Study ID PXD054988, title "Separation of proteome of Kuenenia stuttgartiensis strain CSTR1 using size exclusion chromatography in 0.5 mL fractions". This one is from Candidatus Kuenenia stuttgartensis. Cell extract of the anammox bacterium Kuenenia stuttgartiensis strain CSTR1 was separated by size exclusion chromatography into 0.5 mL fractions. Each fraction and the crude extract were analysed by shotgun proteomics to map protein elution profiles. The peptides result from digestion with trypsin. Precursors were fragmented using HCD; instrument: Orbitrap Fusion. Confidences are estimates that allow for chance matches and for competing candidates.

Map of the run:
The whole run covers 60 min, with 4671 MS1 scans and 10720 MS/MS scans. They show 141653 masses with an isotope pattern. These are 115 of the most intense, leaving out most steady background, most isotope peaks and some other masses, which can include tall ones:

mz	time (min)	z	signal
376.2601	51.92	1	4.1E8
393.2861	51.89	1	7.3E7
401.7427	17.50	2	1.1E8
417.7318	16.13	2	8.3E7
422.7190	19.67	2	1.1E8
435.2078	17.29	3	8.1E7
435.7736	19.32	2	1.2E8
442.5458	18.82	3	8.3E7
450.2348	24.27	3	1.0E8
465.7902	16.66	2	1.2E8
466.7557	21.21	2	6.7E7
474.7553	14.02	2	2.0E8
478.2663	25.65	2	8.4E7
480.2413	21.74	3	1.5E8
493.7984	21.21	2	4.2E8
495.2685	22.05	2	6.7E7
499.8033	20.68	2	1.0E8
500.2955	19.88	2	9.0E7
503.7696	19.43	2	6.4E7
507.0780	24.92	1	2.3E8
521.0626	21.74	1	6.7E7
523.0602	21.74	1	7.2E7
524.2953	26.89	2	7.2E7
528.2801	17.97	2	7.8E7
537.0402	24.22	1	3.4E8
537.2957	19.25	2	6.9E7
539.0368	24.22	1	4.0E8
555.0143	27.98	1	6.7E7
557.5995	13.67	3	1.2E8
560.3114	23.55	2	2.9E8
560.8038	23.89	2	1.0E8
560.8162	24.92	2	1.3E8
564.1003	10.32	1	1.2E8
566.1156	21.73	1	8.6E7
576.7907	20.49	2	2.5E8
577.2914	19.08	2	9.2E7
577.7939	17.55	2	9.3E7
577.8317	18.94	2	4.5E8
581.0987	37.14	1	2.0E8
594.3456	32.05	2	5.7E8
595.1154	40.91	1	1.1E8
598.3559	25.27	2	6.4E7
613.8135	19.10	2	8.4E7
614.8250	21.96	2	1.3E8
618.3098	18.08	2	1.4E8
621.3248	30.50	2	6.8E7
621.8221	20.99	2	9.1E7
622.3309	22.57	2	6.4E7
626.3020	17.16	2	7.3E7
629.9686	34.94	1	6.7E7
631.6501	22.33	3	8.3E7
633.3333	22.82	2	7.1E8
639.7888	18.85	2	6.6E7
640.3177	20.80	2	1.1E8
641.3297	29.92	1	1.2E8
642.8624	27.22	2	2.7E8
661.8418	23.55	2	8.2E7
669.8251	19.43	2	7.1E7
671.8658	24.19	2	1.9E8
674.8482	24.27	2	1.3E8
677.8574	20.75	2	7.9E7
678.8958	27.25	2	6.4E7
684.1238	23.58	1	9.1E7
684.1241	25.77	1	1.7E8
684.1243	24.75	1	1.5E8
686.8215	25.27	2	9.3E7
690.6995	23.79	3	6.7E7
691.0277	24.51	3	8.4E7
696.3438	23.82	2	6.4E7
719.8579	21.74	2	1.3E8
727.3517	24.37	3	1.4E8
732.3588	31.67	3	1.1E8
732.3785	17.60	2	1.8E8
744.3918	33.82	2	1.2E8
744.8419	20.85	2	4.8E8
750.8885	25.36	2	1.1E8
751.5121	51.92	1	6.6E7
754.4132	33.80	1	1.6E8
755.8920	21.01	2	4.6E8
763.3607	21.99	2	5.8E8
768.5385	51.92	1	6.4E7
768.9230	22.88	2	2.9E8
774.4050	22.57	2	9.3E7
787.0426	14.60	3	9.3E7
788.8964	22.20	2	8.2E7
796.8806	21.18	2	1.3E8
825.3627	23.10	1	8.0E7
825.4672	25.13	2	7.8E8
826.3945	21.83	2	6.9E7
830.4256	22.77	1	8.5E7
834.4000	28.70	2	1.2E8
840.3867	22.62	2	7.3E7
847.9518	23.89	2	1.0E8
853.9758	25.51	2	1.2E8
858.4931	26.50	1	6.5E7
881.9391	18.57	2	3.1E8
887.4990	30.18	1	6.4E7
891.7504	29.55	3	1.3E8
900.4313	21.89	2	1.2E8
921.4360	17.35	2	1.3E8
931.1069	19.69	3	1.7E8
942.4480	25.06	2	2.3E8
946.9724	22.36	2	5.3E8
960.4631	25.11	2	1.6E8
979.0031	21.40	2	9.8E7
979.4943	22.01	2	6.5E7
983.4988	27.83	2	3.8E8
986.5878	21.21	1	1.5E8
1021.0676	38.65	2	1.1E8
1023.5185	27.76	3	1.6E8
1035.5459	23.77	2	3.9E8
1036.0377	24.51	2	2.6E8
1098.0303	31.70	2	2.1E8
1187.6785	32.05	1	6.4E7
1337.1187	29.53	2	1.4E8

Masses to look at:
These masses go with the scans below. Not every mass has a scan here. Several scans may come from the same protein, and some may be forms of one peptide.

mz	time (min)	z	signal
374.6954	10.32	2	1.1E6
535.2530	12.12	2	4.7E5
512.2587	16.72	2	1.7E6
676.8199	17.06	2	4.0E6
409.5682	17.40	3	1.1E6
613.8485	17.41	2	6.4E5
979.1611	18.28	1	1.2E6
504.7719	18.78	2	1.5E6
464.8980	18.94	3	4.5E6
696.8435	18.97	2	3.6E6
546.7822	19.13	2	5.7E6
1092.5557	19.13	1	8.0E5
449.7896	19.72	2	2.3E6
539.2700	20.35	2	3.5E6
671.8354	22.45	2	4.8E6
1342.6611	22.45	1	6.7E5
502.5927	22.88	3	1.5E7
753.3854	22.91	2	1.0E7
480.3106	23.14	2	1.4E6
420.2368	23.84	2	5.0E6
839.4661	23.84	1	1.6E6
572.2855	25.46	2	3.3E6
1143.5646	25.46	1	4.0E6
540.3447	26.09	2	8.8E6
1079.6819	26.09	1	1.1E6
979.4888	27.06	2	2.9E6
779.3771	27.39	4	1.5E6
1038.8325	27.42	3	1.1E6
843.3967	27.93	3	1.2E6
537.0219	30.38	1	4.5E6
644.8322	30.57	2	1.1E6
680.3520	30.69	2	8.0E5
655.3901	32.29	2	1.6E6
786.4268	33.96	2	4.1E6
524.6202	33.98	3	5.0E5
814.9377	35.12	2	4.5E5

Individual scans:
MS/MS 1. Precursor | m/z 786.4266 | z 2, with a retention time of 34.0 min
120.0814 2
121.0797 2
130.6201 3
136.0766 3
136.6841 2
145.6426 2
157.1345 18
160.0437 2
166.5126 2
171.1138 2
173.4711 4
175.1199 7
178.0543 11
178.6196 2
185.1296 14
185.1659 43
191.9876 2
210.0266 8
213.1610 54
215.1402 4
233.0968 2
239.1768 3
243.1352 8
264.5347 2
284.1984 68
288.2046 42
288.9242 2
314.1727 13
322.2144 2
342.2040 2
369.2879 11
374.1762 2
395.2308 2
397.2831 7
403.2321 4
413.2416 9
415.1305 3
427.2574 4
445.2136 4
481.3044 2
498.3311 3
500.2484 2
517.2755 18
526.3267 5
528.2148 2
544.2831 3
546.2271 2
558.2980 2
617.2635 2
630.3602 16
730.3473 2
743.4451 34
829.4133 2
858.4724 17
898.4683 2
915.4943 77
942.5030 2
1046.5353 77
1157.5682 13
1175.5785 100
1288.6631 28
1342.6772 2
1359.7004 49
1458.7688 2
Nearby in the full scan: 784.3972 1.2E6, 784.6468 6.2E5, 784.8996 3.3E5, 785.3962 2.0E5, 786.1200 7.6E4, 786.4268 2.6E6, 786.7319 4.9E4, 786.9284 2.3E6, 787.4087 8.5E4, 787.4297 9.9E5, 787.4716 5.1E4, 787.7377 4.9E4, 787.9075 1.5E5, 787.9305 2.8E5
Best match: LVAIEMGDLINDLR
Confidence in the match: 0.99
Annotated peaks: 175.1199 (y1) | 288.2046 (y2) | 403.2321 (y3) | 517.2755 (y4) | 630.3602 (y5) | 743.4451 (y6) | 858.4724 (y7) | 915.4943 (y8) | 1046.5353 (y9) | 1175.5785 (y10) | 1288.6631 (y11) | 1359.7004 (y12) | 1458.7688 (y13) | 213.1610 (b2) | 284.1984 (b3) | 397.2831 (b4) | 526.3267 (b5) | 829.4133 (b8) | 942.5030 (b9) | 500.2484 (y4-17) | 898.4683 (y8-17) | 1157.5682 (y10-18) | 1342.6772 (y12-17) | 185.1659 (a2) | 369.2879 (a4) | 498.3311 (a5) | 157.1345 (int. AI-28) | 171.1138 (int. VA) | 185.1296 (int. AI) | 215.1402 (int. IE-28) | 243.1352 (int. IE) | 314.1727 (int. AIE) | 342.2040 (int. DLI) | 374.1762 (int. IEM) | 413.2416 (int. VAIE) | 445.2136 (int. AIEM)

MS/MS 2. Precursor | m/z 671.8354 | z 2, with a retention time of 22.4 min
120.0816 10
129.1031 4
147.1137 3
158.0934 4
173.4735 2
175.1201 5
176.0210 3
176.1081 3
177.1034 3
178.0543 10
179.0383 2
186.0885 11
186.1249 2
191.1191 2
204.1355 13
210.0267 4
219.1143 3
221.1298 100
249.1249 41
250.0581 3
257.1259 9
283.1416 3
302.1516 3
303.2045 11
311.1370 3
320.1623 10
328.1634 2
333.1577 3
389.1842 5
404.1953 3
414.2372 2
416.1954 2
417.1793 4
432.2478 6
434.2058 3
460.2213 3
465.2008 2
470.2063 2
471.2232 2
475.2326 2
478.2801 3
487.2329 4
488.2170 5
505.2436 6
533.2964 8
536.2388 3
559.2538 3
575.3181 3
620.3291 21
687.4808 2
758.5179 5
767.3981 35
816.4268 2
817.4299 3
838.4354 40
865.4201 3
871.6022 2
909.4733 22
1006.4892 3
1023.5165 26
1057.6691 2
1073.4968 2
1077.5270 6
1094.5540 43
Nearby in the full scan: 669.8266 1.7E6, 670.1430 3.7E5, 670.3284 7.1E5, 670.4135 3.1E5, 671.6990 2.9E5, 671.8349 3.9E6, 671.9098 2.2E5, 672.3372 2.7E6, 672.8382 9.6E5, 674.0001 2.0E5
Best match: TFANAAFSTEVGK
Confidence in the match: 0.99
Annotated peaks: 147.1137 (y1) | 204.1355 (y2) | 303.2045 (y3) | 432.2478 (y4) | 533.2964 (y5) | 620.3291 (y6) | 767.3981 (y7) | 838.4354 (y8) | 909.4733 (y9) | 1023.5165 (y10) | 1094.5540 (y11) | 249.1249 (b2) | 320.1623 (b3) | 434.2058 (b4) | 505.2436 (b5) | 129.1031 (y1-18) | 186.1249 (y2-18) | 414.2372 (y4-18) | 1006.4892 (y10-17) | 1077.5270 (y11-17) | 302.1516 (b3-18) | 416.1954 (b4-18) | 417.1793 (b4-17) | 487.2329 (b5-18) | 488.2170 (b5-17) | 559.2538 (b6-17) | 221.1298 (a2) | 158.0934 (int. AN-28) | 186.0885 (int. AN) | 191.1191 (int. FA-28) | 219.1143 (int. FA) | 257.1259 (int. ANA) | 328.1634 (int. ANAA) | 333.1577 (int. FAN) | 404.1953 (int. FANA) | 465.2008 (int. FSTE) | 120.0816 (immonium F)

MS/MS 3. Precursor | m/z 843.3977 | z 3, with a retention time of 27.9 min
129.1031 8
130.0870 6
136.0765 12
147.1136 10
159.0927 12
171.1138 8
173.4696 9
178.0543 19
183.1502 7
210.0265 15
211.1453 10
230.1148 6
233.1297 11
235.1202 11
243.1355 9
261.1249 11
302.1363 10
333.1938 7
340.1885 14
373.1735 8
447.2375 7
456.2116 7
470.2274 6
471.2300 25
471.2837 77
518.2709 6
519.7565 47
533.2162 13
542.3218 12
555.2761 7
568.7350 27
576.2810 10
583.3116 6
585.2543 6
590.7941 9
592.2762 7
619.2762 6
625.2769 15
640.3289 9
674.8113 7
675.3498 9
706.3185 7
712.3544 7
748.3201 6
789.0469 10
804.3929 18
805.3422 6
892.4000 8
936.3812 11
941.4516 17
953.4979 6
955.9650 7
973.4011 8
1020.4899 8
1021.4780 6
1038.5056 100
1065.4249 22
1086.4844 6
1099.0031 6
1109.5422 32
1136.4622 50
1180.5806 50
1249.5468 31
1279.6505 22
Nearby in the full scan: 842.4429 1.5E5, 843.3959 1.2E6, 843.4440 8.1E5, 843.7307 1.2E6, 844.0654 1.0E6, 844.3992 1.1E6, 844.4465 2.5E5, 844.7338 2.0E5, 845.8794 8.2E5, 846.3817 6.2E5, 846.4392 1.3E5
Best match: YPTQEEGMEALVAAPHEVENWK
Confidence in the match: 0.60
Other possibilities: PYTQEEGMEALVAAPHEVENWK, 0.40
Annotated peaks under the best match: 147.1136 (y1) | 333.1938 (y2) | 447.2375 (y3) | 576.2810 (y4) | 675.3498 (y5) | 804.3929 (y6) | 941.4516 (y7) | 471.2300 (y7^2+) | 1038.5056 (y8) | 519.7565 (y8^2+) | 1109.5422 (y9) | 555.2761 (y9^2+) | 1180.5806 (y10) | 590.7941 (y10^2+) | 1279.6505 (y11) | 640.3289 (y11^2+) | 789.0469 (y21^3+) | 261.1249 (b2) | 619.2762 (b5) | 748.3201 (b6) | 805.3422 (b7) | 936.3812 (b8) | 1065.4249 (b9) | 1136.4622 (b10) | 1249.5468 (b11) | 129.1031 (y1-18) | 130.0870 (y1-17) | 1020.4899 (y8-18) | 1021.4780 (y8-17) | 233.1297 (a2) | 171.1138 (int. VA) | 230.1148 (int. TQ) | 235.1202 (int. PH) | 456.2116 (int. PTQE) | 585.2543 (int. PTQEE) | 592.2762 (int. PHEVE) | 706.3185 (int. PHEVEN) | 136.0765 (immonium Y) | 159.0927 (immonium W)

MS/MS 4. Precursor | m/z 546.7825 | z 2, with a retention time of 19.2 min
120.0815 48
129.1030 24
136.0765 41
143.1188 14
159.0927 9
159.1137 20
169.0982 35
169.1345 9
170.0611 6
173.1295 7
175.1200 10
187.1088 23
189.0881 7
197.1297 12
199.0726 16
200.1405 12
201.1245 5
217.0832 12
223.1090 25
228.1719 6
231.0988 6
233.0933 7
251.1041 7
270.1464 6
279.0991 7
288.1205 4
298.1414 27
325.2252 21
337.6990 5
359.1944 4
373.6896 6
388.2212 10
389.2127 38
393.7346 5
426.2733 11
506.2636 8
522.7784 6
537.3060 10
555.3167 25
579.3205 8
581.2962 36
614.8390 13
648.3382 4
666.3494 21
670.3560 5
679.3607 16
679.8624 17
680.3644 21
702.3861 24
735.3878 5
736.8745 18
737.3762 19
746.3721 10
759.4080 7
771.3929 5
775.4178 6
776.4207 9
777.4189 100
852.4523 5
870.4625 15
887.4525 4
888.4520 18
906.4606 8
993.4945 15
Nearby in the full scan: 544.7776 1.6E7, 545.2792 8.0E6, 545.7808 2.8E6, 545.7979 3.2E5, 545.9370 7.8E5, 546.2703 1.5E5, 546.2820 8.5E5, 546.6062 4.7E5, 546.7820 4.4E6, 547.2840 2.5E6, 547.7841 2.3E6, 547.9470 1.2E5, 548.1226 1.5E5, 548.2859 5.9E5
Best match: VSEPVKTEFG
Confidence in the match: 0.99
Annotated peaks: 223.1090 (y2) | 581.2962 (y5) | 680.3644 (y6) | 777.4189 (y7) | 389.2127 (y7^2+) | 906.4606 (y8) | 993.4945 (y9) | 187.1088 (b2) | 870.4625 (b8) | 759.4080 (y7-18) | 888.4520 (y8-18) | 169.0982 (b2-18) | 298.1414 (b3-18) | 852.4523 (b8-18) | 159.1137 (a2) | 169.1345 (int. PV-28) | 189.0881 (int. SE-28) | 197.1297 (int. PV) | 199.0726 (int. SE-18) | 217.0832 (int. SE) | 228.1719 (int. VK) | 231.0988 (int. TE) | 325.2252 (int. PVK) | 359.1944 (int. KTE) | 426.2733 (int. PVKT) | 506.2636 (int. KTEF) | 555.3167 (int. PVKTE) | 702.3861 (int. PVKTEF) | 120.0815 (immonium F)

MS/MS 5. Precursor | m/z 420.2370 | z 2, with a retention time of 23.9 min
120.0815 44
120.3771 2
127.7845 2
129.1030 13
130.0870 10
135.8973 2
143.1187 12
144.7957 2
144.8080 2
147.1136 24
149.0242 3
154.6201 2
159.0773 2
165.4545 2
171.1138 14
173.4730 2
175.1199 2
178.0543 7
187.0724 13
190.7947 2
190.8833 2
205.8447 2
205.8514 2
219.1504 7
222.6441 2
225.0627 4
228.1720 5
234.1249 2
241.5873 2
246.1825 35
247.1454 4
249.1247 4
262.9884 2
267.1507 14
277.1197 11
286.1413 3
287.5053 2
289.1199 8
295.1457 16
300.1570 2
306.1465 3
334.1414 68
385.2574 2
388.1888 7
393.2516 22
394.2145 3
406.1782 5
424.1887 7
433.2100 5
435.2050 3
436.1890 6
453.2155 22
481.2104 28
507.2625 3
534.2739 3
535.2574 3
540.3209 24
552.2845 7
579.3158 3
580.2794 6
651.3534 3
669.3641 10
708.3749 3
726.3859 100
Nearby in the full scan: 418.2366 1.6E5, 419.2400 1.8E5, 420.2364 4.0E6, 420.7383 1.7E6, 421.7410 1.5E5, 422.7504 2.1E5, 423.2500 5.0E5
Best match: IGEFFVK
Confidence in the match: 0.99
Annotated peaks: 147.1136 (y1) | 246.1825 (y2) | 393.2516 (y3) | 540.3209 (y4) | 669.3641 (y5) | 726.3859 (y6) | 171.1138 (b2) | 300.1570 (b3) | 129.1030 (y1-18) | 130.0870 (y1-17) | 228.1720 (y2-18) | 651.3534 (y5-18) | 708.3749 (y6-18) | 143.1187 (a2) | 159.0773 (int. GE-28) | 187.0724 (int. GE) | 219.1504 (int. FV-28) | 247.1454 (int. FV) | 249.1247 (int. EF-28) | 267.1507 (int. FF-28) | 277.1197 (int. EF) | 295.1457 (int. FF) | 334.1414 (int. GEF) | 394.2145 (int. FFV) | 406.1782 (int. EFF-18) | 424.1887 (int. EFF) | 481.2104 (int. GEFF) | 120.0815 (immonium F)

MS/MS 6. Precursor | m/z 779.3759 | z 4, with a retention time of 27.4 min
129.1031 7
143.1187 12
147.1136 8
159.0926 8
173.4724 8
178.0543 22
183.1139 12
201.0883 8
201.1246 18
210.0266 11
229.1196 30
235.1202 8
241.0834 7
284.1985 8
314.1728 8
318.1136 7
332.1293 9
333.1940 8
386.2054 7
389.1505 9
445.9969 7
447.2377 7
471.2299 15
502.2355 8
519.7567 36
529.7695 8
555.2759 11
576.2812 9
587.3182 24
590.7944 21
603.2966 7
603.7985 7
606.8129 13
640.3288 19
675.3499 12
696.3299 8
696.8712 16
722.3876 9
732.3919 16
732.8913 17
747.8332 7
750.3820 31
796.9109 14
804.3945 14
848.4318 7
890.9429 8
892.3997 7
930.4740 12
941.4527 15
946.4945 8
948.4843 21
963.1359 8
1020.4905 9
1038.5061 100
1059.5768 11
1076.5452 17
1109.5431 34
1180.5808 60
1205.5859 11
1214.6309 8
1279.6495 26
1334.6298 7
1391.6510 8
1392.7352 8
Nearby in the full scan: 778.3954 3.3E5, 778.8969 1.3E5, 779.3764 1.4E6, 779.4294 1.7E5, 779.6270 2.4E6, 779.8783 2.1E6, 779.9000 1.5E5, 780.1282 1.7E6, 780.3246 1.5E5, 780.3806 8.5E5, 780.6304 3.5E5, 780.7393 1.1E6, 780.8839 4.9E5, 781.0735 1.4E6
Best match: LDTTRYPTQEEGMEALVAAPHEVENWK
Confidence in the match: 0.99
Annotated peaks: 147.1136 (y1) | 333.1940 (y2) | 447.2377 (y3) | 576.2812 (y4) | 675.3499 (y5) | 804.3945 (y6) | 941.4527 (y7) | 471.2299 (y7^2+) | 1038.5061 (y8) | 519.7567 (y8^2+) | 1109.5431 (y9) | 555.2759 (y9^2+) | 1180.5808 (y10) | 590.7944 (y10^2+) | 1279.6495 (y11) | 640.3288 (y11^2+) | 1392.7352 (y12) | 696.8712 (y12^2+) | 732.3919 (y13^2+) | 796.9109 (y14^2+) | 890.9429 (y16^2+) | 229.1196 (b2) | 587.3182 (b5) | 750.3820 (b6) | 948.4843 (b8) | 1076.5452 (b9) | 1205.5859 (b10) | 603.2966 (b10^2+) | 1334.6298 (b11) | 1391.6510 (b12) | 696.3299 (b12^2+) | 129.1031 (y1-18) | 1020.4905 (y8-18) | 930.4740 (b8-18) | 529.7695 (b9-18^2+) | 201.1246 (a2) | 722.3876 (a6) | 201.0883 (int. EA) | 235.1202 (int. PH) | 284.1985 (int. ALV) | 314.1728 (int. EAL) | 318.1136 (int. EGM) | 332.1293 (int. MEA) | 389.1505 (int. GMEA) | 159.0926 (immonium W) | 603.7985 (b10^2+ iso1) | 732.8913 (y13^2+ iso1)

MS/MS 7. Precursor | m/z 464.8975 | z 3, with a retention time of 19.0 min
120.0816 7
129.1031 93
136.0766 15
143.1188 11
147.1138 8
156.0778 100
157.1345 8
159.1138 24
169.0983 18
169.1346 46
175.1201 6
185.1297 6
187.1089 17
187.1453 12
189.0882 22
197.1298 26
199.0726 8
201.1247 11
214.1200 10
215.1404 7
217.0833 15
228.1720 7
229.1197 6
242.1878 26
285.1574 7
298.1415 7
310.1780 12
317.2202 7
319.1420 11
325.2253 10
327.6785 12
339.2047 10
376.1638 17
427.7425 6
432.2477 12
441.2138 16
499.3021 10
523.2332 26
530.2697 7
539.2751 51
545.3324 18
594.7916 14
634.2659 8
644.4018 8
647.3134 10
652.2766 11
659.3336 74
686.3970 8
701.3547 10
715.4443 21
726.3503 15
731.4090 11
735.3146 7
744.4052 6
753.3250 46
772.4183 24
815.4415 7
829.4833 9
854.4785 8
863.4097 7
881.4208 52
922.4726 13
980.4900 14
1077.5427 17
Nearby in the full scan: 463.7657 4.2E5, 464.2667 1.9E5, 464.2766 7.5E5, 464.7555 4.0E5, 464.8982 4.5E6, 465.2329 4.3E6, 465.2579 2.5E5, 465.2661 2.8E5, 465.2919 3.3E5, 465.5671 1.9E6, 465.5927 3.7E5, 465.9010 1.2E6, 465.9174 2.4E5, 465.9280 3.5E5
Against scan 4, the neutral mass is about 300.12 Da heavier. The peaks in common include scan 4's b2. Moved by the same mass, divided by the ion's charge: that scan's y2 to 523.2332 (y4 here), y5 to 881.4208 (y7 here), y6 to 980.4900 (y8 here), y7 to 1077.5427 (y9 here), y7^2+ to 539.2751 (y9^2+ here).
Best match: VSEPVKTEFGYH
Confidence in the match: 0.99
Annotated peaks: 156.0778 (y1) | 319.1420 (y2) | 376.1638 (y3) | 523.2332 (y4) | 652.2766 (y5) | 753.3250 (y6) | 881.4208 (y7) | 441.2138 (y7^2+) | 980.4900 (y8) | 1077.5427 (y9) | 539.2751 (y9^2+) | 647.3134 (y11^2+) | 187.1089 (b2) | 634.2659 (y5-18) | 735.3146 (y6-18) | 863.4097 (y7-18) | 530.2697 (y9-18^2+) | 594.7916 (y10-18^2+) | 169.0983 (b2-18) | 298.1415 (b3-18) | 159.1138 (a2) | 169.1346 (int. PV-28) | 189.0882 (int. SE-28) | 197.1298 (int. PV) | 199.0726 (int. SE-18) | 217.0833 (int. SE) | 228.1720 (int. VK) | 325.2253 (int. PVK) | 120.0816 (immonium F) | 136.0766 (immonium Y)

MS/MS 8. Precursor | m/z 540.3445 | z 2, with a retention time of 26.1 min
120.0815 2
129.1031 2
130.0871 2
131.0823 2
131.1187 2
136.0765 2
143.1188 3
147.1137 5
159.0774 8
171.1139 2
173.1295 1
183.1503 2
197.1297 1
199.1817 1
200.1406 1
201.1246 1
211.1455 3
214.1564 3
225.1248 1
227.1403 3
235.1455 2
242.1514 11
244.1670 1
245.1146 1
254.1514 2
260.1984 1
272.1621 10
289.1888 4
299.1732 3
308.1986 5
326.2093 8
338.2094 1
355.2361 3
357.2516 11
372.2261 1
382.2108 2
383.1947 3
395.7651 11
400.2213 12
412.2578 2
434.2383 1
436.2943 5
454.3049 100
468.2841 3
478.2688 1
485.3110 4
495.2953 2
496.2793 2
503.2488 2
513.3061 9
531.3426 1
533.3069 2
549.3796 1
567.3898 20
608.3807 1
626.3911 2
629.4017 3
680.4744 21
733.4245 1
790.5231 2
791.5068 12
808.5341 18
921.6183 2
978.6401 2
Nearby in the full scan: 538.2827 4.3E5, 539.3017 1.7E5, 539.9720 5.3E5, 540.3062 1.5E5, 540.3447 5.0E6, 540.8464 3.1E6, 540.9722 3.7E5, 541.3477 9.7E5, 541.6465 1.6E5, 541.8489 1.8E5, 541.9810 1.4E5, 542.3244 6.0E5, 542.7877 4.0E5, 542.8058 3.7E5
Best match: TGLQIIPPIK
Confidence in the match: 0.99
Annotated peaks: 147.1137 (y1) | 260.1984 (y2) | 357.2516 (y3) | 454.3049 (y4) | 567.3898 (y5) | 680.4744 (y6) | 808.5341 (y7) | 921.6183 (y8) | 978.6401 (y9) | 159.0774 (b2) | 272.1621 (b3) | 400.2213 (b4) | 513.3061 (b5) | 626.3911 (b6) | 129.1031 (y1-18) | 130.0871 (y1-17) | 436.2943 (y4-18) | 791.5068 (y7-17) | 254.1514 (b3-18) | 382.2108 (b4-18) | 383.1947 (b4-17) | 495.2953 (b5-18) | 496.2793 (b5-17) | 608.3807 (b6-18) | 131.0823 (a2) | 244.1670 (a3) | 372.2261 (a4) | 485.3110 (a5) | 531.3426 (prec-18^2+) | 143.1188 (int. GL-28) | 171.1139 (int. GL) | 183.1503 (int. IP-28) | 211.1455 (int. IP) | 214.1564 (int. LQ-28) | 242.1514 (int. LQ) | 299.1732 (int. GLQ) | 308.1986 (int. IPP) | 355.2361 (int. LQI) | 412.2578 (int. GLQI)

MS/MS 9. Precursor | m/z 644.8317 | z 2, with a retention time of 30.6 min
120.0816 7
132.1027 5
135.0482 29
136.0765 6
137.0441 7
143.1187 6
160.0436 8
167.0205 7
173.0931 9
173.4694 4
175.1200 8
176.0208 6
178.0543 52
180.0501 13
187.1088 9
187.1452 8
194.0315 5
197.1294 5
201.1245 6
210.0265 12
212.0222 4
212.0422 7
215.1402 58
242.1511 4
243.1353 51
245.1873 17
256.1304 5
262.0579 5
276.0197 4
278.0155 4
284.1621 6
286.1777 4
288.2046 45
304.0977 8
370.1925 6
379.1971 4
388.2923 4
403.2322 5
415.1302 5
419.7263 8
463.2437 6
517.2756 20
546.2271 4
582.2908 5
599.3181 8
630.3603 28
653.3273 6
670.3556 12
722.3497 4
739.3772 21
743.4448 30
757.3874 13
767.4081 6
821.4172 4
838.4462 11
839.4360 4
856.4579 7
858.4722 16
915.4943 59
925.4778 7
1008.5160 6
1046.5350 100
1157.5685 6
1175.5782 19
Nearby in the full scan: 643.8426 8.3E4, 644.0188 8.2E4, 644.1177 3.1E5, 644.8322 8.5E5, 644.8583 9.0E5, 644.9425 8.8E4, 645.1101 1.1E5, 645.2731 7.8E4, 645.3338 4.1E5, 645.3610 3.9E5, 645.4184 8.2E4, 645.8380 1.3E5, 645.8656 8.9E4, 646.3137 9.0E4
Against scan 1, the neutral mass is about 283.19 Da lighter. Shared peaks include that scan's y3, y4, y5, y6, y7, y8, y9 and y10. Moved by the same mass: that scan's b5 to 243.1353 (b2 here), b8 to 546.2271 (b5 here).
Best match: IEMGDLINDLR
Confidence in the match: 0.99
Annotated peaks: 175.1200 (y1) | 288.2046 (y2) | 403.2322 (y3) | 517.2756 (y4) | 630.3603 (y5) | 743.4448 (y6) | 858.4722 (y7) | 915.4943 (y8) | 1046.5350 (y9) | 1175.5782 (y10) | 243.1353 (b2) | 546.2271 (b5) | 1157.5685 (y10-18) | 215.1402 (a2) | 304.0977 (int. MGD)

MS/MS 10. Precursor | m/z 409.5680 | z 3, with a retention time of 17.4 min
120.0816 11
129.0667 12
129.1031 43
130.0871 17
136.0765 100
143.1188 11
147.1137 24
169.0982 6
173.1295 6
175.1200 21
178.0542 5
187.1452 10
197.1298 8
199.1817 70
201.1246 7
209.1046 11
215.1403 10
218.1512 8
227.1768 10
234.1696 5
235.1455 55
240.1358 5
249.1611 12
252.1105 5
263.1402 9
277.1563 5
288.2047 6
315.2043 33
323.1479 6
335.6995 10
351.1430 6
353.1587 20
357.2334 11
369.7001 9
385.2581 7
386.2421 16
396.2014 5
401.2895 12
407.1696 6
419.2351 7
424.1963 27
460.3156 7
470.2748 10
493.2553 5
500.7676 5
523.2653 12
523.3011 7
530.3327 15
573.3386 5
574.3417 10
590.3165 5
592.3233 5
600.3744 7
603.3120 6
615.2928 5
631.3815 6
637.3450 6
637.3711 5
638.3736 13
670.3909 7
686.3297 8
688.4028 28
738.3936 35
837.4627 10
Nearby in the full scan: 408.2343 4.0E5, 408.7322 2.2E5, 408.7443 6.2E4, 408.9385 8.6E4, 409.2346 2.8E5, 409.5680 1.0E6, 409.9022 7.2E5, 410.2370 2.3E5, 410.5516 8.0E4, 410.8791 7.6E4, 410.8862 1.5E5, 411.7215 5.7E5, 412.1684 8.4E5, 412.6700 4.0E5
Best match: LIYVTNHAPAK
Confidence in the match: 0.99
Annotated peaks: 147.1137 (y1) | 218.1512 (y2) | 315.2043 (y3) | 386.2421 (y4) | 523.3011 (y5) | 637.3450 (y6) | 738.3936 (y7) | 369.7001 (y7^2+) | 837.4627 (y8) | 419.2351 (y8^2+) | 500.7676 (y9^2+) | 227.1768 (b2) | 129.1031 (y1-18) | 130.0871 (y1-17) | 201.1246 (y2-17) | 199.1817 (a2) | 169.0982 (int. AP) | 209.1046 (int. HA) | 235.1455 (int. YV-28) | 240.1358 (int. APA) | 249.1611 (int. IY-28) | 252.1105 (int. NH) | 263.1402 (int. YV) | 277.1563 (int. IY) | 323.1479 (int. NHA) | 353.1587 (int. TNH) | 424.1963 (int. TNHA) | 136.0765 (immonium Y)

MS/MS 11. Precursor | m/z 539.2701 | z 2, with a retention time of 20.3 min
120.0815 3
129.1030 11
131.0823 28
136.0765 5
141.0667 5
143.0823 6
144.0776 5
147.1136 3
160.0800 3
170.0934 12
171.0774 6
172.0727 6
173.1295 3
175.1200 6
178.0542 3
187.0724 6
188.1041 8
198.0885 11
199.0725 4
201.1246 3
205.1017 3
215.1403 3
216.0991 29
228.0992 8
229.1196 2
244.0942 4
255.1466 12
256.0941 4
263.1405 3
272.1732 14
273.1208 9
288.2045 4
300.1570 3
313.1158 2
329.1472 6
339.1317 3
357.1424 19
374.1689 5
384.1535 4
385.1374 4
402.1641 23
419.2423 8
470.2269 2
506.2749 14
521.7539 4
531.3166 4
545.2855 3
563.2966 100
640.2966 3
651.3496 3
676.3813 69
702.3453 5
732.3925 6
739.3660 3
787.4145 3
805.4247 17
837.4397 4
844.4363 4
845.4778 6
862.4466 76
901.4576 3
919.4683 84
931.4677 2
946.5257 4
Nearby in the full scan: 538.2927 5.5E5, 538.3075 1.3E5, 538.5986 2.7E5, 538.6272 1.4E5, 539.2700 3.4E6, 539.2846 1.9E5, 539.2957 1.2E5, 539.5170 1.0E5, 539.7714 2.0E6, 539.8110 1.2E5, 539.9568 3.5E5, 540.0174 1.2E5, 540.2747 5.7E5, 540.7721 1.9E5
Best match: [Carbamidomethyl]-TGGELGSFPR
Confidence in the match: 0.70
Other possibilities: other, 0.30
Annotated peaks: 175.1200 (y1) | 272.1732 (y2) | 419.2423 (y3) | 506.2749 (y4) | 563.2966 (y5) | 676.3813 (y6) | 805.4247 (y7) | 862.4466 (y8) | 919.4683 (y9) | 216.0991 (b2) | 273.1208 (b3) | 402.1641 (b4) | 255.1466 (y2-17) | 545.2855 (y5-18) | 787.4145 (y7-18) | 844.4363 (y8-18) | 901.4576 (y9-18) | 198.0885 (b2-18) | 384.1535 (b4-18) | 131.0823 (a1) | 188.1041 (a2) | 374.1689 (a4) | 187.0724 (int. GE) | 244.0942 (int. GGE) | 300.1570 (int. GEL) | 120.0815 (immonium F)

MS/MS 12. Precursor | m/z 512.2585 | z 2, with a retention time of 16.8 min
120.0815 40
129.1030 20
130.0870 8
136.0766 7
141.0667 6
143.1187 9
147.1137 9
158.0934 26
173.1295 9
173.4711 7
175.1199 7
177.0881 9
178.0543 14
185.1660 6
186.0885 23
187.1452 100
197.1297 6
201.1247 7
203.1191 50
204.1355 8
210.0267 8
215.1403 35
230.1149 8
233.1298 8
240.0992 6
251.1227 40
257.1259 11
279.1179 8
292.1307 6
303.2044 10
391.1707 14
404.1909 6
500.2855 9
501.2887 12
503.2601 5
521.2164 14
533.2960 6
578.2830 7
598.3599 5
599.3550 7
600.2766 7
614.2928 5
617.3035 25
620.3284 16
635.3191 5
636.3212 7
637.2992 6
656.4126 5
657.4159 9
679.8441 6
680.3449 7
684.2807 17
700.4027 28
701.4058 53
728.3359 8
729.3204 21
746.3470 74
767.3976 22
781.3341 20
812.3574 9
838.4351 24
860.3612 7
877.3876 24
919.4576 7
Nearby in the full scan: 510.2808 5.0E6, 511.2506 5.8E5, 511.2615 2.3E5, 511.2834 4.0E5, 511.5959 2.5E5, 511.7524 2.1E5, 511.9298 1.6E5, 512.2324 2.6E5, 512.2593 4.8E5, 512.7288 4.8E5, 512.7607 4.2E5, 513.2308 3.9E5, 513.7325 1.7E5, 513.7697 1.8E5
Against scan 2, this peptide measures about 319.15 Da lighter. Shared peaks include scan 2's y1, y2, y3, y5, y6, y7 and y8. Moved by the same mass: that scan's b5 to 186.0885 (b2 here).
Best match: NAAFSTEVGK
Confidence in the match: 0.99
Annotated peaks: 147.1137 (y1) | 204.1355 (y2) | 303.2044 (y3) | 533.2960 (y5) | 620.3284 (y6) | 767.3976 (y7) | 838.4351 (y8) | 186.0885 (b2) | 257.1259 (b3) | 404.1909 (b4) | 129.1030 (y1-18) | 130.0870 (y1-17) | 240.0992 (b3-17) | 158.0934 (a2) | 503.2601 (prec-18^2+) | 120.0815 (immonium F)

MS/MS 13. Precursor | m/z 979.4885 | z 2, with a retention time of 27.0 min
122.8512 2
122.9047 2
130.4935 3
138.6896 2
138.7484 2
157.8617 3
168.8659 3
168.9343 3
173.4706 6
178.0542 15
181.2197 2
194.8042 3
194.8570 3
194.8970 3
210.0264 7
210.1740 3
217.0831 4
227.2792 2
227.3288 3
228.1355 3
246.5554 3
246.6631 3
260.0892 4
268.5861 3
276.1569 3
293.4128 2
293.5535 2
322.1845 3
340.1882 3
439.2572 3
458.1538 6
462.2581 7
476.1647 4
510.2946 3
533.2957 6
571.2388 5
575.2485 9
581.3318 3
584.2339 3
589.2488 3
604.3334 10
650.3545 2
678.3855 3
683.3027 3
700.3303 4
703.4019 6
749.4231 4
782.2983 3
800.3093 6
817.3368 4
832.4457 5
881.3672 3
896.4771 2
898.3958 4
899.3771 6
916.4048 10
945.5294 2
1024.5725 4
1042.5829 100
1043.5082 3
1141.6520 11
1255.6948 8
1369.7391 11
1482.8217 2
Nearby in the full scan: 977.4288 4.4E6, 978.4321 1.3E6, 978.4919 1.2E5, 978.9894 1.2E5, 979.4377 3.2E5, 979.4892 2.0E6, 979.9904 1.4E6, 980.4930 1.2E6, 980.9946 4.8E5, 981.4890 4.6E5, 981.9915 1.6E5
Best match: SESGDLNNVPIEVAASVEK
Confidence in the match: 0.99
Annotated peaks: 276.1569 (y2) | 462.2581 (y4) | 533.2957 (y5) | 604.3334 (y6) | 703.4019 (y7) | 832.4457 (y8) | 945.5294 (y9) | 1042.5829 (y10) | 1141.6520 (y11) | 1255.6948 (y12) | 1369.7391 (y13) | 1482.8217 (y14) | 217.0831 (b2) | 476.1647 (b5) | 589.2488 (b6) | 817.3368 (b8) | 916.4048 (b9) | 1024.5725 (y10-18) | 458.1538 (b5-18) | 571.2388 (b6-18) | 800.3093 (b8-17) | 898.3958 (b9-18) | 899.3771 (b9-17) | 228.1355 (int. LN) | 260.0892 (int. SGD) | 340.1882 (int. PIE) | 439.2572 (int. VPIE) | 510.2946 (int. PIEVA) | 581.3318 (int. PIEVAA)

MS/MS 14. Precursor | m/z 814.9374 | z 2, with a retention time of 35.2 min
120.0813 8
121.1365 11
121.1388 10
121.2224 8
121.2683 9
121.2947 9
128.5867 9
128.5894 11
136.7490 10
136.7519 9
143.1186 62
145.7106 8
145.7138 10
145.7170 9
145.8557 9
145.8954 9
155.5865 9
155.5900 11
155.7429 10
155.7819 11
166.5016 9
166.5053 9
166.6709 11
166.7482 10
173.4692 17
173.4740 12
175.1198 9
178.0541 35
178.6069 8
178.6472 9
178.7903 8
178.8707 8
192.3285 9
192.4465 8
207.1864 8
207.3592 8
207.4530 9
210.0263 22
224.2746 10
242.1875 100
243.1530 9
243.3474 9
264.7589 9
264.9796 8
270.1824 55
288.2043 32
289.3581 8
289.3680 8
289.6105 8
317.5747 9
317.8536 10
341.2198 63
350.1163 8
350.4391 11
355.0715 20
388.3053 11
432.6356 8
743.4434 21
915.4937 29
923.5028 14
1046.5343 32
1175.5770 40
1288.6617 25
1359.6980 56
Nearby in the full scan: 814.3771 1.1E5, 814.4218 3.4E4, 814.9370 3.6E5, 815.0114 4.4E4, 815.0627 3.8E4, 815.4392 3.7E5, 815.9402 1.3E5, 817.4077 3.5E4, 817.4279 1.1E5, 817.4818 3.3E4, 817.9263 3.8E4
Relative to scan 1, the neutral mass is about 57.02 Da heavier. Shared peaks include scan 1's y1, y2, y6, y8, y9, y10, y11 and y12. Moved by the same mass: scan 1's b2 to 270.1824, b3 to 341.2198.
Best match: [Carbamidomethyl]-LVAIEMGDLINDLR
Confidence in the match: 0.60
Other possibilities: other, 0.40
Annotated peaks: 175.1198 (y1) | 288.2043 (y2) | 743.4434 (y6) | 915.4937 (y8) | 1046.5343 (y9) | 1175.5770 (y10) | 1288.6617 (y11) | 1359.6980 (y12) | 270.1824 (b2) | 341.2198 (b3) | 143.1186 (a1) | 242.1875 (a2)

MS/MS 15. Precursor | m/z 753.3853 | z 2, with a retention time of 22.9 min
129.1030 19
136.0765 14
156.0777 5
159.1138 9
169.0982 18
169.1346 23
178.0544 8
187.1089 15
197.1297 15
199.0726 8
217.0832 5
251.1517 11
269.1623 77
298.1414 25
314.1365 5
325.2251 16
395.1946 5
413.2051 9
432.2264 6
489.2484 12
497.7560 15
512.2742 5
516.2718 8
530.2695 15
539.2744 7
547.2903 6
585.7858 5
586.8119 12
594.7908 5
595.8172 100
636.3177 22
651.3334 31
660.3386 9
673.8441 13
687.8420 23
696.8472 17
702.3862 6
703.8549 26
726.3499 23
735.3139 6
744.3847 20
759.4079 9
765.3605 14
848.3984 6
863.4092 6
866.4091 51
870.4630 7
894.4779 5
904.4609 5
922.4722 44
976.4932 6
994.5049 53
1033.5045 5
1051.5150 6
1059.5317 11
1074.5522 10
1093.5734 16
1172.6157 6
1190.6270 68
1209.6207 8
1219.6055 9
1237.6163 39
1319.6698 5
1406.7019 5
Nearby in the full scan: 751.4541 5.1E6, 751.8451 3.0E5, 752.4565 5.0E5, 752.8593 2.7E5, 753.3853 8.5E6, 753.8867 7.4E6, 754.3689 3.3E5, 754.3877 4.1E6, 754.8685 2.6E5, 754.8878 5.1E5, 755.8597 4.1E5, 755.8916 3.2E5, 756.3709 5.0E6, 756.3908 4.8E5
Compared with scan 7, this peptide measures about 113.09 Da heavier. Recurring here: scan 7's b2. Shifted by that mass: scan 7's y1 to 269.1623 (y2 here), y2 to 432.2264 (y3 here), y3 to 489.2484 (y4 here), y4 to 636.3177 (y5 here), y5 to 765.3605 (y6 here).
Best match: VSEPVKTEFGYHL
Confidence in the match: 0.99
Annotated peaks: 269.1623 (y2) | 432.2264 (y3) | 489.2484 (y4) | 636.3177 (y5) | 765.3605 (y6) | 866.4091 (y7) | 994.5049 (y8) | 497.7560 (y8^2+) | 1093.5734 (y9) | 547.2903 (y9^2+) | 1190.6270 (y10) | 595.8172 (y10^2+) | 1319.6698 (y11) | 660.3386 (y11^2+) | 1406.7019 (y12) | 703.8549 (y12^2+) | 187.1089 (b2) | 413.2051 (b4) | 512.2742 (b5) | 870.4630 (b8) | 1074.5522 (b10) | 1237.6163 (b11) | 687.8420 (b12^2+) | 251.1517 (y2-18) | 848.3984 (y7-18) | 976.4932 (y8-18) | 1172.6157 (y10-18) | 586.8119 (y10-18^2+) | 651.3334 (y11-18^2+) | 169.0982 (b2-18) | 298.1414 (b3-18) | 395.1946 (b4-18) | 1219.6055 (b11-18) | 159.1138 (a2) | 1209.6207 (a11) | 744.3847 (prec-18^2+) | 169.1346 (int. PV-28) | 197.1297 (int. PV) | 199.0726 (int. SE-18) | 217.0832 (int. SE) | 314.1365 (int. SEP) | 325.2251 (int. PVK) | 702.3862 (int. PVKTEF) | 136.0765 (immonium Y)

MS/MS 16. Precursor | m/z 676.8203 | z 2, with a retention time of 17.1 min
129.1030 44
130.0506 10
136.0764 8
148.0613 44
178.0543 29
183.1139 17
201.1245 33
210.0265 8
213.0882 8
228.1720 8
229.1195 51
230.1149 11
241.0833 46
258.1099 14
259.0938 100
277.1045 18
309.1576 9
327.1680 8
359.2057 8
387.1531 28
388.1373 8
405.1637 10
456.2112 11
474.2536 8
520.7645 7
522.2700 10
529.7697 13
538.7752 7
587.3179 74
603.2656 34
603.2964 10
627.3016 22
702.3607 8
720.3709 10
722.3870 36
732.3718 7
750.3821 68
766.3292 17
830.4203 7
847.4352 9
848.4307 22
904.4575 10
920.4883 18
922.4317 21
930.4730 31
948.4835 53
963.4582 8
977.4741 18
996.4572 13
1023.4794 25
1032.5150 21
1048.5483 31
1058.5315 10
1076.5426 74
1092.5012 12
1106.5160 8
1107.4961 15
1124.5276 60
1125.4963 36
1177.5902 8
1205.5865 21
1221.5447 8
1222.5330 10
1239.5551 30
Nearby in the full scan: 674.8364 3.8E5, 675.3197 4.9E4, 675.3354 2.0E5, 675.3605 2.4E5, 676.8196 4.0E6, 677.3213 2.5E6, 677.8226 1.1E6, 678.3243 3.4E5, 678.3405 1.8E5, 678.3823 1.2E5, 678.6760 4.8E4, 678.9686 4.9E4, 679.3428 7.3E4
Compared with scan 6, this peptide measures about 1761.85 Da lighter. Shared peaks include that scan's b2, b5, b6, b8, b9, b10 and b10^2+.
Best match: LDTTRYPTQEE
Confidence in the match: 0.99
Annotated peaks: 148.0613 (y1) | 277.1045 (y2) | 405.1637 (y3) | 603.2656 (y5) | 766.3292 (y6) | 922.4317 (y7) | 1023.4794 (y8) | 1124.5276 (y9) | 1239.5551 (y10) | 229.1195 (b2) | 587.3179 (b5) | 750.3821 (b6) | 847.4352 (b7) | 948.4835 (b8) | 1076.5426 (b9) | 538.7752 (b9^2+) | 1205.5865 (b10) | 603.2964 (b10^2+) | 130.0506 (y1-18) | 259.0938 (y2-18) | 387.1531 (y3-18) | 388.1373 (y3-17) | 1106.5160 (y9-18) | 1107.4961 (y9-17) | 1221.5447 (y10-18) | 1222.5330 (y10-17) | 732.3718 (b6-18) | 930.4730 (b8-18) | 1058.5315 (b9-18) | 529.7697 (b9-18^2+) | 201.1245 (a2) | 722.3870 (a6) | 920.4883 (a8) | 1048.5483 (a9) | 1177.5902 (a10) | 230.1149 (int. TQ) | 258.1099 (int. QE) | 309.1576 (int. PTQ-18) | 327.1680 (int. PTQ) | 359.2057 (int. TTR) | 456.2112 (int. PTQE) | 522.2700 (int. TTRY) | 136.0764 (immonium Y)

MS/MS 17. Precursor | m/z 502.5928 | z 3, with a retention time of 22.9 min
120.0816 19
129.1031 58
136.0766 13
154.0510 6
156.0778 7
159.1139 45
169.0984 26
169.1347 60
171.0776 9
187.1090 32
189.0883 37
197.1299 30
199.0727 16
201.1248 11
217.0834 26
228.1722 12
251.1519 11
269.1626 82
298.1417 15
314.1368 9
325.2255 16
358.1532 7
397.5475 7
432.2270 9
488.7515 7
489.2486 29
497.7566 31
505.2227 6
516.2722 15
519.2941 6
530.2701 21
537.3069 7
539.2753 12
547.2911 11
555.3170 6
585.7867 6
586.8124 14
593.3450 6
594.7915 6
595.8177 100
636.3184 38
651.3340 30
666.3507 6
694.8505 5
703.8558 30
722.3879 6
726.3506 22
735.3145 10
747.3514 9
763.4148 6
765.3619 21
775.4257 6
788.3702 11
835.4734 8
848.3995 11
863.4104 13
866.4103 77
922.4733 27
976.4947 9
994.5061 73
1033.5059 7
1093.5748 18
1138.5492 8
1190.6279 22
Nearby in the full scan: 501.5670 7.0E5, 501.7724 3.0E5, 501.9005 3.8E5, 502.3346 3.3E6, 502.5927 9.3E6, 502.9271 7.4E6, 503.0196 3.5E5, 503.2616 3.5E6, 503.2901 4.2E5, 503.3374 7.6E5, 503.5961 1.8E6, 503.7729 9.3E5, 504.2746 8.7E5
The same neutral mass as scan 15, in a different charge state and at about the same time. Shared peaks include scan 15's y7, y8, y8^2+, y9, y9^2+, y10, y10^2+ and y12^2+.
Best match: VSEPVKTEFGYHL
Confidence in the match: 0.99
Annotated peaks: 269.1626 (y2) | 432.2270 (y3) | 489.2486 (y4) | 636.3184 (y5) | 765.3619 (y6) | 866.4103 (y7) | 994.5061 (y8) | 497.7566 (y8^2+) | 1093.5748 (y9) | 547.2911 (y9^2+) | 1190.6279 (y10) | 595.8177 (y10^2+) | 397.5475 (y10^3+) | 703.8558 (y12^2+) | 187.1090 (b2) | 251.1519 (y2-18) | 747.3514 (y6-18) | 848.3995 (y7-18) | 976.4947 (y8-18) | 488.7515 (y8-18^2+) | 586.8124 (y10-18^2+) | 651.3340 (y11-18^2+) | 694.8505 (y12-18^2+) | 169.0984 (b2-18) | 298.1417 (b3-18) | 159.1139 (a2) | 169.1347 (int. PV-28) | 189.0883 (int. SE-28) | 197.1299 (int. PV) | 199.0727 (int. SE-18) | 217.0834 (int. SE) | 228.1722 (int. VK) | 314.1368 (int. SEP) | 325.2255 (int. PVK) | 358.1532 (int. GYH) | 505.2227 (int. FGYH) | 555.3170 (int. PVKTE) | 120.0816 (immonium F) | 136.0766 (immonium Y)

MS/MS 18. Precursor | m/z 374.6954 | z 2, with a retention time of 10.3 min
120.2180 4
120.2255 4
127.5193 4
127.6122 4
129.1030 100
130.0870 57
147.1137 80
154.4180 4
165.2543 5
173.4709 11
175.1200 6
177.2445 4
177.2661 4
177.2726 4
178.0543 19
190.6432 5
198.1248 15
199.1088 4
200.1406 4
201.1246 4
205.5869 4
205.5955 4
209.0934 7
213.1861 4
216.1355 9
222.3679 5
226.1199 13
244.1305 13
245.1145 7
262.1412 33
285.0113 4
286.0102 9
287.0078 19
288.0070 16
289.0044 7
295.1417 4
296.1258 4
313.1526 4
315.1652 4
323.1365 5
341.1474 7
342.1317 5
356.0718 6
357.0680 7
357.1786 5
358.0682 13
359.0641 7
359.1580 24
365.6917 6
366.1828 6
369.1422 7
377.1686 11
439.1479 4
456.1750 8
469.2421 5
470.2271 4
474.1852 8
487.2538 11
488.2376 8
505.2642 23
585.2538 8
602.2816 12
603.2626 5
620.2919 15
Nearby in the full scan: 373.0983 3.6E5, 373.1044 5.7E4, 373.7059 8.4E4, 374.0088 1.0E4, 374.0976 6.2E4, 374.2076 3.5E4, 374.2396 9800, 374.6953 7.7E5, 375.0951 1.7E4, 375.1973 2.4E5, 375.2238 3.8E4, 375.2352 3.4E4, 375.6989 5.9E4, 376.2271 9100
Best match: KDAGETK
Confidence in the match: 0.85
Other possibilities: other, 0.15
Annotated peaks: 147.1137 (y1) | 505.2642 (y5) | 620.2919 (y6) | 244.1305 (b2) | 315.1652 (b3) | 602.2816 (b6) | 129.1030 (y1-18) | 130.0870 (y1-17) | 487.2538 (y5-18) | 488.2376 (y5-17) | 603.2626 (y6-17) | 226.1199 (b2-18) | 585.2538 (b6-17) | 216.1355 (a2) | 365.6917 (prec-18^2+) | 366.1828 (prec-17^2+) | 359.1580 (int. AGET)

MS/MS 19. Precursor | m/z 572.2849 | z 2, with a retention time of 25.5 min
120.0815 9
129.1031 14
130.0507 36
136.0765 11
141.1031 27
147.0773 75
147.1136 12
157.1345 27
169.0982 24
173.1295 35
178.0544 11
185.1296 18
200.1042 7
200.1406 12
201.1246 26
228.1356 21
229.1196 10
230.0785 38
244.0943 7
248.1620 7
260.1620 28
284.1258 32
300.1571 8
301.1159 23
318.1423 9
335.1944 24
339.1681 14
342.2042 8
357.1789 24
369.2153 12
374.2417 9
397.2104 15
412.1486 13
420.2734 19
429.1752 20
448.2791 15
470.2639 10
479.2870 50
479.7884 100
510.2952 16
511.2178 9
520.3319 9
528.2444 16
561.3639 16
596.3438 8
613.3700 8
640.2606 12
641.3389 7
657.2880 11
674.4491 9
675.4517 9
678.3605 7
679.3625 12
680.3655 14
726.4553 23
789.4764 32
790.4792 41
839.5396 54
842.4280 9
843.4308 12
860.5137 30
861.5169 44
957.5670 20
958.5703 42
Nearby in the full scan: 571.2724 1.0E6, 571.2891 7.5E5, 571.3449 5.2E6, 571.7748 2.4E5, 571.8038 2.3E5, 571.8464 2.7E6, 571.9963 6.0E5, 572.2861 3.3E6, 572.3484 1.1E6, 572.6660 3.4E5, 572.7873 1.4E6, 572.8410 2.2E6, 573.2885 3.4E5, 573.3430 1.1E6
Best match: DNAQVEINLQ
Confidence in the match: 0.99
Annotated peaks: 147.0773 (y1) | 260.1620 (y2) | 230.0785 (b2) | 301.1159 (b3) | 429.1752 (b4) | 528.2444 (b5) | 657.2880 (b6) | 130.0507 (y1-17) | 357.1789 (y3-17) | 470.2639 (y4-17) | 412.1486 (b4-17) | 511.2178 (b5-17) | 640.2606 (b6-17) | 342.2042 (int. VEI)

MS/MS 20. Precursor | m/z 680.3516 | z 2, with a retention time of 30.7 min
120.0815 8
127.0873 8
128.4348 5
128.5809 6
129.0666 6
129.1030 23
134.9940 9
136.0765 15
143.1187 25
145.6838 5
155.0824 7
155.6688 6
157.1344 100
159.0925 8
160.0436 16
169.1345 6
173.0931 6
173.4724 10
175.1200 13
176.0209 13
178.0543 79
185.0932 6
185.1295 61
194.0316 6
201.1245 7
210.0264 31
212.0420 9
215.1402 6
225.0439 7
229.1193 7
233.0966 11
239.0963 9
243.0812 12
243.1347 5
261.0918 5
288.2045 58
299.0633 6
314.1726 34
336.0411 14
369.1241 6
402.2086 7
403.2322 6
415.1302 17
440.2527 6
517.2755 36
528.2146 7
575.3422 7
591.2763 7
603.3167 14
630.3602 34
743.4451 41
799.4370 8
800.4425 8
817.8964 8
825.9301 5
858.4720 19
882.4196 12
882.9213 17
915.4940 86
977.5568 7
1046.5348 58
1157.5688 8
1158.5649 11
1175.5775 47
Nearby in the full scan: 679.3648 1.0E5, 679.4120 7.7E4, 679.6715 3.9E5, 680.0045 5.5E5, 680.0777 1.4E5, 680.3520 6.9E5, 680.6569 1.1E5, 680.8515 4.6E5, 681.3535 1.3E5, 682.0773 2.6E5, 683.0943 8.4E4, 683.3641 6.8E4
Against scan 9, this peptide measures about 71.04 Da heavier. The peaks in common include that scan's y3, y4, y5, y6, y7, y8, y9 and y10. Moved by the same mass: that scan's b2 to 314.1726 (b3 here).
Best match: AIEMGDLINDLR
Confidence in the match: 0.99
Annotated peaks: 175.1200 (y1) | 288.2045 (y2) | 403.2322 (y3) | 517.2755 (y4) | 630.3602 (y5) | 743.4451 (y6) | 858.4720 (y7) | 915.4940 (y8) | 1046.5348 (y9) | 1175.5775 (y10) | 185.1295 (b2) | 314.1726 (b3) | 1157.5688 (y10-18) | 157.1344 (a2) | 201.1245 (int. DL-28) | 215.1402 (int. IE-28) | 229.1193 (int. DL) | 233.0966 (int. EM-28) | 243.0812 (int. EM-18) | 243.1347 (int. IE) | 261.0918 (int. EM) | 1158.5649 (y10-18 iso1)

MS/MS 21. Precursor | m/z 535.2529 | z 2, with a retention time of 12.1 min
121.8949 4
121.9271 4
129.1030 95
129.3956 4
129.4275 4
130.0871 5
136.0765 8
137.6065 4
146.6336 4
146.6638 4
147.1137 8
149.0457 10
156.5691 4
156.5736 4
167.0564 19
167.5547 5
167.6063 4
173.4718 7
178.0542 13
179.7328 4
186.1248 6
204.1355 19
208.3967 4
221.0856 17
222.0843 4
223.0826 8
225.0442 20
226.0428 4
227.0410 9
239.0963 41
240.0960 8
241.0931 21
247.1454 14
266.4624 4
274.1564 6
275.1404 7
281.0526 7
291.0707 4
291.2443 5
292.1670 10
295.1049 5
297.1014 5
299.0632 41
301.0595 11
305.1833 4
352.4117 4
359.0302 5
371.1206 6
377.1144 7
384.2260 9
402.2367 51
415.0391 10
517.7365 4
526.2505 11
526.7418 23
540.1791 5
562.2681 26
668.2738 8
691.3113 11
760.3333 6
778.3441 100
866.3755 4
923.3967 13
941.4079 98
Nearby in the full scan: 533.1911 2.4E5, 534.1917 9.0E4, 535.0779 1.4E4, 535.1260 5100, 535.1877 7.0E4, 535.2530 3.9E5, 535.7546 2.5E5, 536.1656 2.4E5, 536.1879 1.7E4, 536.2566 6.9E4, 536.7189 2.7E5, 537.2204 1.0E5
Best match: KYSEC[Carbamidomethyl]PTGK
Confidence in the match: 0.99
Annotated peaks: 147.1137 (y1) | 204.1355 (y2) | 305.1833 (y3) | 402.2367 (y4) | 562.2681 (y5) | 691.3113 (y6) | 778.3441 (y7) | 941.4079 (y8) | 292.1670 (b2) | 668.2738 (b5) | 866.3755 (b7) | 923.3967 (b8) | 129.1030 (y1-18) | 130.0871 (y1-17) | 186.1248 (y2-18) | 384.2260 (y4-18) | 760.3333 (y7-18) | 274.1564 (b2-18) | 275.1404 (b2-17) | 526.2505 (prec-18^2+) | 526.7418 (prec-17^2+) | 377.1144 (int. SEC[Carbamidomethyl]) | 540.1791 (int. YSEC[Carbamidomethyl]) | 136.0765 (immonium Y)

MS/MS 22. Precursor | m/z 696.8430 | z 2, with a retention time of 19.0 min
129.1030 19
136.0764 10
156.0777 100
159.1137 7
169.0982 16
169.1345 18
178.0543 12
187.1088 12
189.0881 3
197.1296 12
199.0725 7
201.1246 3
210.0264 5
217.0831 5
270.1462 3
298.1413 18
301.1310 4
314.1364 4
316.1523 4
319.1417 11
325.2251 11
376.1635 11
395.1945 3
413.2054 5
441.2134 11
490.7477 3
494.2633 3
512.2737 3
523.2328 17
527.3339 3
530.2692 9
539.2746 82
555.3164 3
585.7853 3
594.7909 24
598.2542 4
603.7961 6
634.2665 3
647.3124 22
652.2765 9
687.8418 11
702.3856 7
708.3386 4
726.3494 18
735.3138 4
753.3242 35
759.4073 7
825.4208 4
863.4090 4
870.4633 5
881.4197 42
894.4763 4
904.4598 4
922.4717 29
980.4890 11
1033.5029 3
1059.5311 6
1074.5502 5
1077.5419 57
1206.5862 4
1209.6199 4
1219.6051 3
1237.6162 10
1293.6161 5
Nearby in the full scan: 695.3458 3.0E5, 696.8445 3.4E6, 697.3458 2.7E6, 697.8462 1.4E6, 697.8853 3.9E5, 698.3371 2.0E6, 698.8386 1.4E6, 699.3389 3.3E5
Same neutral mass as scan 7, at another charge and at about the same time. Shared peaks include that scan's y5, y6, y7, y7^2+, y8, y9, y9^2+ and y11^2+.
Best match: VSEPVKTEFGYH
Confidence in the match: 0.99
Annotated peaks: 156.0777 (y1) | 319.1417 (y2) | 376.1635 (y3) | 523.2328 (y4) | 652.2765 (y5) | 753.3242 (y6) | 881.4197 (y7) | 441.2134 (y7^2+) | 980.4890 (y8) | 490.7477 (y8^2+) | 1077.5419 (y9) | 539.2746 (y9^2+) | 1206.5862 (y10) | 603.7961 (y10^2+) | 1293.6161 (y11) | 647.3124 (y11^2+) | 187.1088 (b2) | 316.1523 (b3) | 413.2054 (b4) | 512.2737 (b5) | 870.4633 (b8) | 1074.5502 (b10) | 1237.6162 (b11) | 301.1310 (y2-18) | 634.2665 (y5-18) | 735.3138 (y6-18) | 863.4090 (y7-18) | 1059.5311 (y9-18) | 530.2692 (y9-18^2+) | 594.7909 (y10-18^2+) | 169.0982 (b2-18) | 298.1413 (b3-18) | 395.1945 (b4-18) | 494.2633 (b5-18) | 1219.6051 (b11-18) | 159.1137 (a2) | 1209.6199 (a11) | 687.8418 (prec-18^2+) | 169.1345 (int. PV-28) | 189.0881 (int. SE-28) | 197.1296 (int. PV) | 199.0725 (int. SE-18) | 217.0831 (int. SE) | 314.1364 (int. SEP) | 325.2251 (int. PVK) | 555.3164 (int. PVKTE) | 702.3856 (int. PVKTEF) | 136.0764 (immonium Y)

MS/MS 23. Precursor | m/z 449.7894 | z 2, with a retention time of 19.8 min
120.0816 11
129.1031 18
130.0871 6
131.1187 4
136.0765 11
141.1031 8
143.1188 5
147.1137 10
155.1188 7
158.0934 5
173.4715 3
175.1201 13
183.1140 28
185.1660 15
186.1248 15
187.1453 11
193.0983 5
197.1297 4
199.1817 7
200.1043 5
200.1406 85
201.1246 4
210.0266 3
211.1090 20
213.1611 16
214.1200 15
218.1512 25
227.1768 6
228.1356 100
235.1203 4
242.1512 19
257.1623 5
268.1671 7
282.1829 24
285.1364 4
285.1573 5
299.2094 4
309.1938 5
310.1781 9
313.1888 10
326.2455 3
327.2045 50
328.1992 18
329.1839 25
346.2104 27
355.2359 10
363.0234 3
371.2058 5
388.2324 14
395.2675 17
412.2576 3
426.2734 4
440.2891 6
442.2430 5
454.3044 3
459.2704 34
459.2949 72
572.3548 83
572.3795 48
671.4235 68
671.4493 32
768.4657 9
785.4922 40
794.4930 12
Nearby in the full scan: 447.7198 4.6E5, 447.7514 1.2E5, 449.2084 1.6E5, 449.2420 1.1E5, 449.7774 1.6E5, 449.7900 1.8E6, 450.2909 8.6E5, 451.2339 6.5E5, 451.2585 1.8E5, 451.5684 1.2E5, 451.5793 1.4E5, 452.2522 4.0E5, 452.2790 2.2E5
Best match: INVIIQAK
Confidence in the match: 0.99
Annotated peaks: 147.1137 (y1) | 218.1512 (y2) | 346.2104 (y3) | 459.2949 (y4) | 572.3795 (y5) | 671.4493 (y6) | 785.4922 (y7) | 228.1356 (b2) | 327.2045 (b3) | 440.2891 (b4) | 129.1031 (y1-18) | 130.0871 (y1-17) | 201.1246 (y2-17) | 328.1992 (y3-18) | 329.1839 (y3-17) | 768.4657 (y7-17) | 211.1090 (b2-17) | 309.1938 (b3-18) | 310.1781 (b3-17) | 200.1406 (a2) | 299.2094 (a3) | 185.1660 (int. VI-28) | 186.1248 (int. NV-28) | 199.1817 (int. II-28) | 200.1043 (int. QA) | 213.1611 (int. VI) | 214.1200 (int. NV) | 227.1768 (int. II) | 242.1512 (int. IQ) | 313.1888 (int. IQA) | 326.2455 (int. VII) | 355.2359 (int. IIQ) | 426.2734 (int. IIQA) | 454.3044 (int. VIIQ)

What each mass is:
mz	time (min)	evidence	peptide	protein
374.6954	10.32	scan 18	KDAGETK	Uncharacterized protein (Q1Q2F1)
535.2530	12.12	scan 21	KYSEC[Carbamidomethyl]PTGK	PpiC domain-containing protein (Q1Q1H0)
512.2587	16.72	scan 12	NAAFSTEVGK	PpiC domain-containing protein (Q1Q1H0)
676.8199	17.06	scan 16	LDTTRYPTQEE	gspG
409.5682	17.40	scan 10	LIYVTNHAPAK	PpiC domain-containing protein (Q1Q1H0)
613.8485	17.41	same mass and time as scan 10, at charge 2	LIYVTNHAPAK	PpiC domain-containing protein (Q1Q1H0)
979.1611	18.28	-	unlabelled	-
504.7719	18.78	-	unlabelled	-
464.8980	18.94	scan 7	VSEPVKTEFGYH	PpiC domain-containing protein (Q1Q1H0)
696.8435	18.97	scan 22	VSEPVKTEFGYH	PpiC domain-containing protein (Q1Q1H0)
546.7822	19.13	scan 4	VSEPVKTEFG	PpiC domain-containing protein (Q1Q1H0)
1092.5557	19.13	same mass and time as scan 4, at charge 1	VSEPVKTEFG	PpiC domain-containing protein (Q1Q1H0)
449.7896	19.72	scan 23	INVIIQAK	Uncharacterized protein (Q1Q2F1)
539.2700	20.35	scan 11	[Carbamidomethyl]-TGGELGSFPR (uncertain)	PpiC domain-containing protein (Q1Q1H0), if the peptide is right
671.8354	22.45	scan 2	TFANAAFSTEVGK	PpiC domain-containing protein (Q1Q1H0)
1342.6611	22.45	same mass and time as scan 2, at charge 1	TFANAAFSTEVGK	PpiC domain-containing protein (Q1Q1H0)
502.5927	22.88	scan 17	VSEPVKTEFGYHL	PpiC domain-containing protein (Q1Q1H0)
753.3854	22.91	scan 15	VSEPVKTEFGYHL	PpiC domain-containing protein (Q1Q1H0)
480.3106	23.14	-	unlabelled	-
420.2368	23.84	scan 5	IGEFFVK	Uncharacterized protein (Q1Q2F1)
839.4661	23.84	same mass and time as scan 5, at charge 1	IGEFFVK	Uncharacterized protein (Q1Q2F1)
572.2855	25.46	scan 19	DNAQVEINLQ	PpiC domain-containing protein (Q1Q1H0)
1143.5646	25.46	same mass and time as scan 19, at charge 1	DNAQVEINLQ	PpiC domain-containing protein (Q1Q1H0)
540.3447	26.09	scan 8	TGLQIIPPIK	Uncharacterized protein (Q1Q2F1)
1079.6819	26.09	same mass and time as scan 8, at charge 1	TGLQIIPPIK	Uncharacterized protein (Q1Q2F1)
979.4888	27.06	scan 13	SESGDLNNVPIEVAASVEK	Uncharacterized protein (Q1Q2F1)
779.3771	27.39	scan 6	LDTTRYPTQEEGMEALVAAPHEVENWK	gspG
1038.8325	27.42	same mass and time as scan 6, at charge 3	LDTTRYPTQEEGMEALVAAPHEVENWK	gspG
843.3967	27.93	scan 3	YPTQEEGMEALVAAPHEVENWK (uncertain)	gspG, if the peptide is right
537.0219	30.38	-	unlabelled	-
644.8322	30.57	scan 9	IEMGDLINDLR	PpiC domain-containing protein (Q1Q1H0)
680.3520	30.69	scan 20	AIEMGDLINDLR	PpiC domain-containing protein (Q1Q1H0)
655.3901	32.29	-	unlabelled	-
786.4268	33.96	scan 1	LVAIEMGDLINDLR	PpiC domain-containing protein (Q1Q1H0)
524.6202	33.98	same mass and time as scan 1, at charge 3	LVAIEMGDLINDLR	PpiC domain-containing protein (Q1Q1H0)
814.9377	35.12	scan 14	[Carbamidomethyl]-LVAIEMGDLINDLR (uncertain)	PpiC domain-containing protein (Q1Q1H0), if the peptide is right

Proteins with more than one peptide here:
- Scans 1, 2, 4, 7, 9, 10, 12, 15, 17, 19, 20, 21 and 22: 11 peptides of PpiC domain-containing protein (kuste3099, Q1Q1H0, Kuenenia stuttgartiensis). These scans cover residues 326-334, 351-386 and 401-424 of its 424 residues. Scans 11 and 14 may belong here too.
- Scans 5, 8, 13, 18 and 23: 5 peptides of Uncharacterized protein (KsCSTR_19140, Q1Q2F1, Kuenenia stuttgartiensis). These scans cover residues 33-51, 60-67, 83-95 and 118-127 of its 342 residues.
- Scans 6 and 16: 2 peptides of Type II secretion system core protein G (gspG, Q1Q643, Kuenenia stuttgartiensis). These scans cover residues 67-93 of its 146 residues. Scan 3 may belong here too.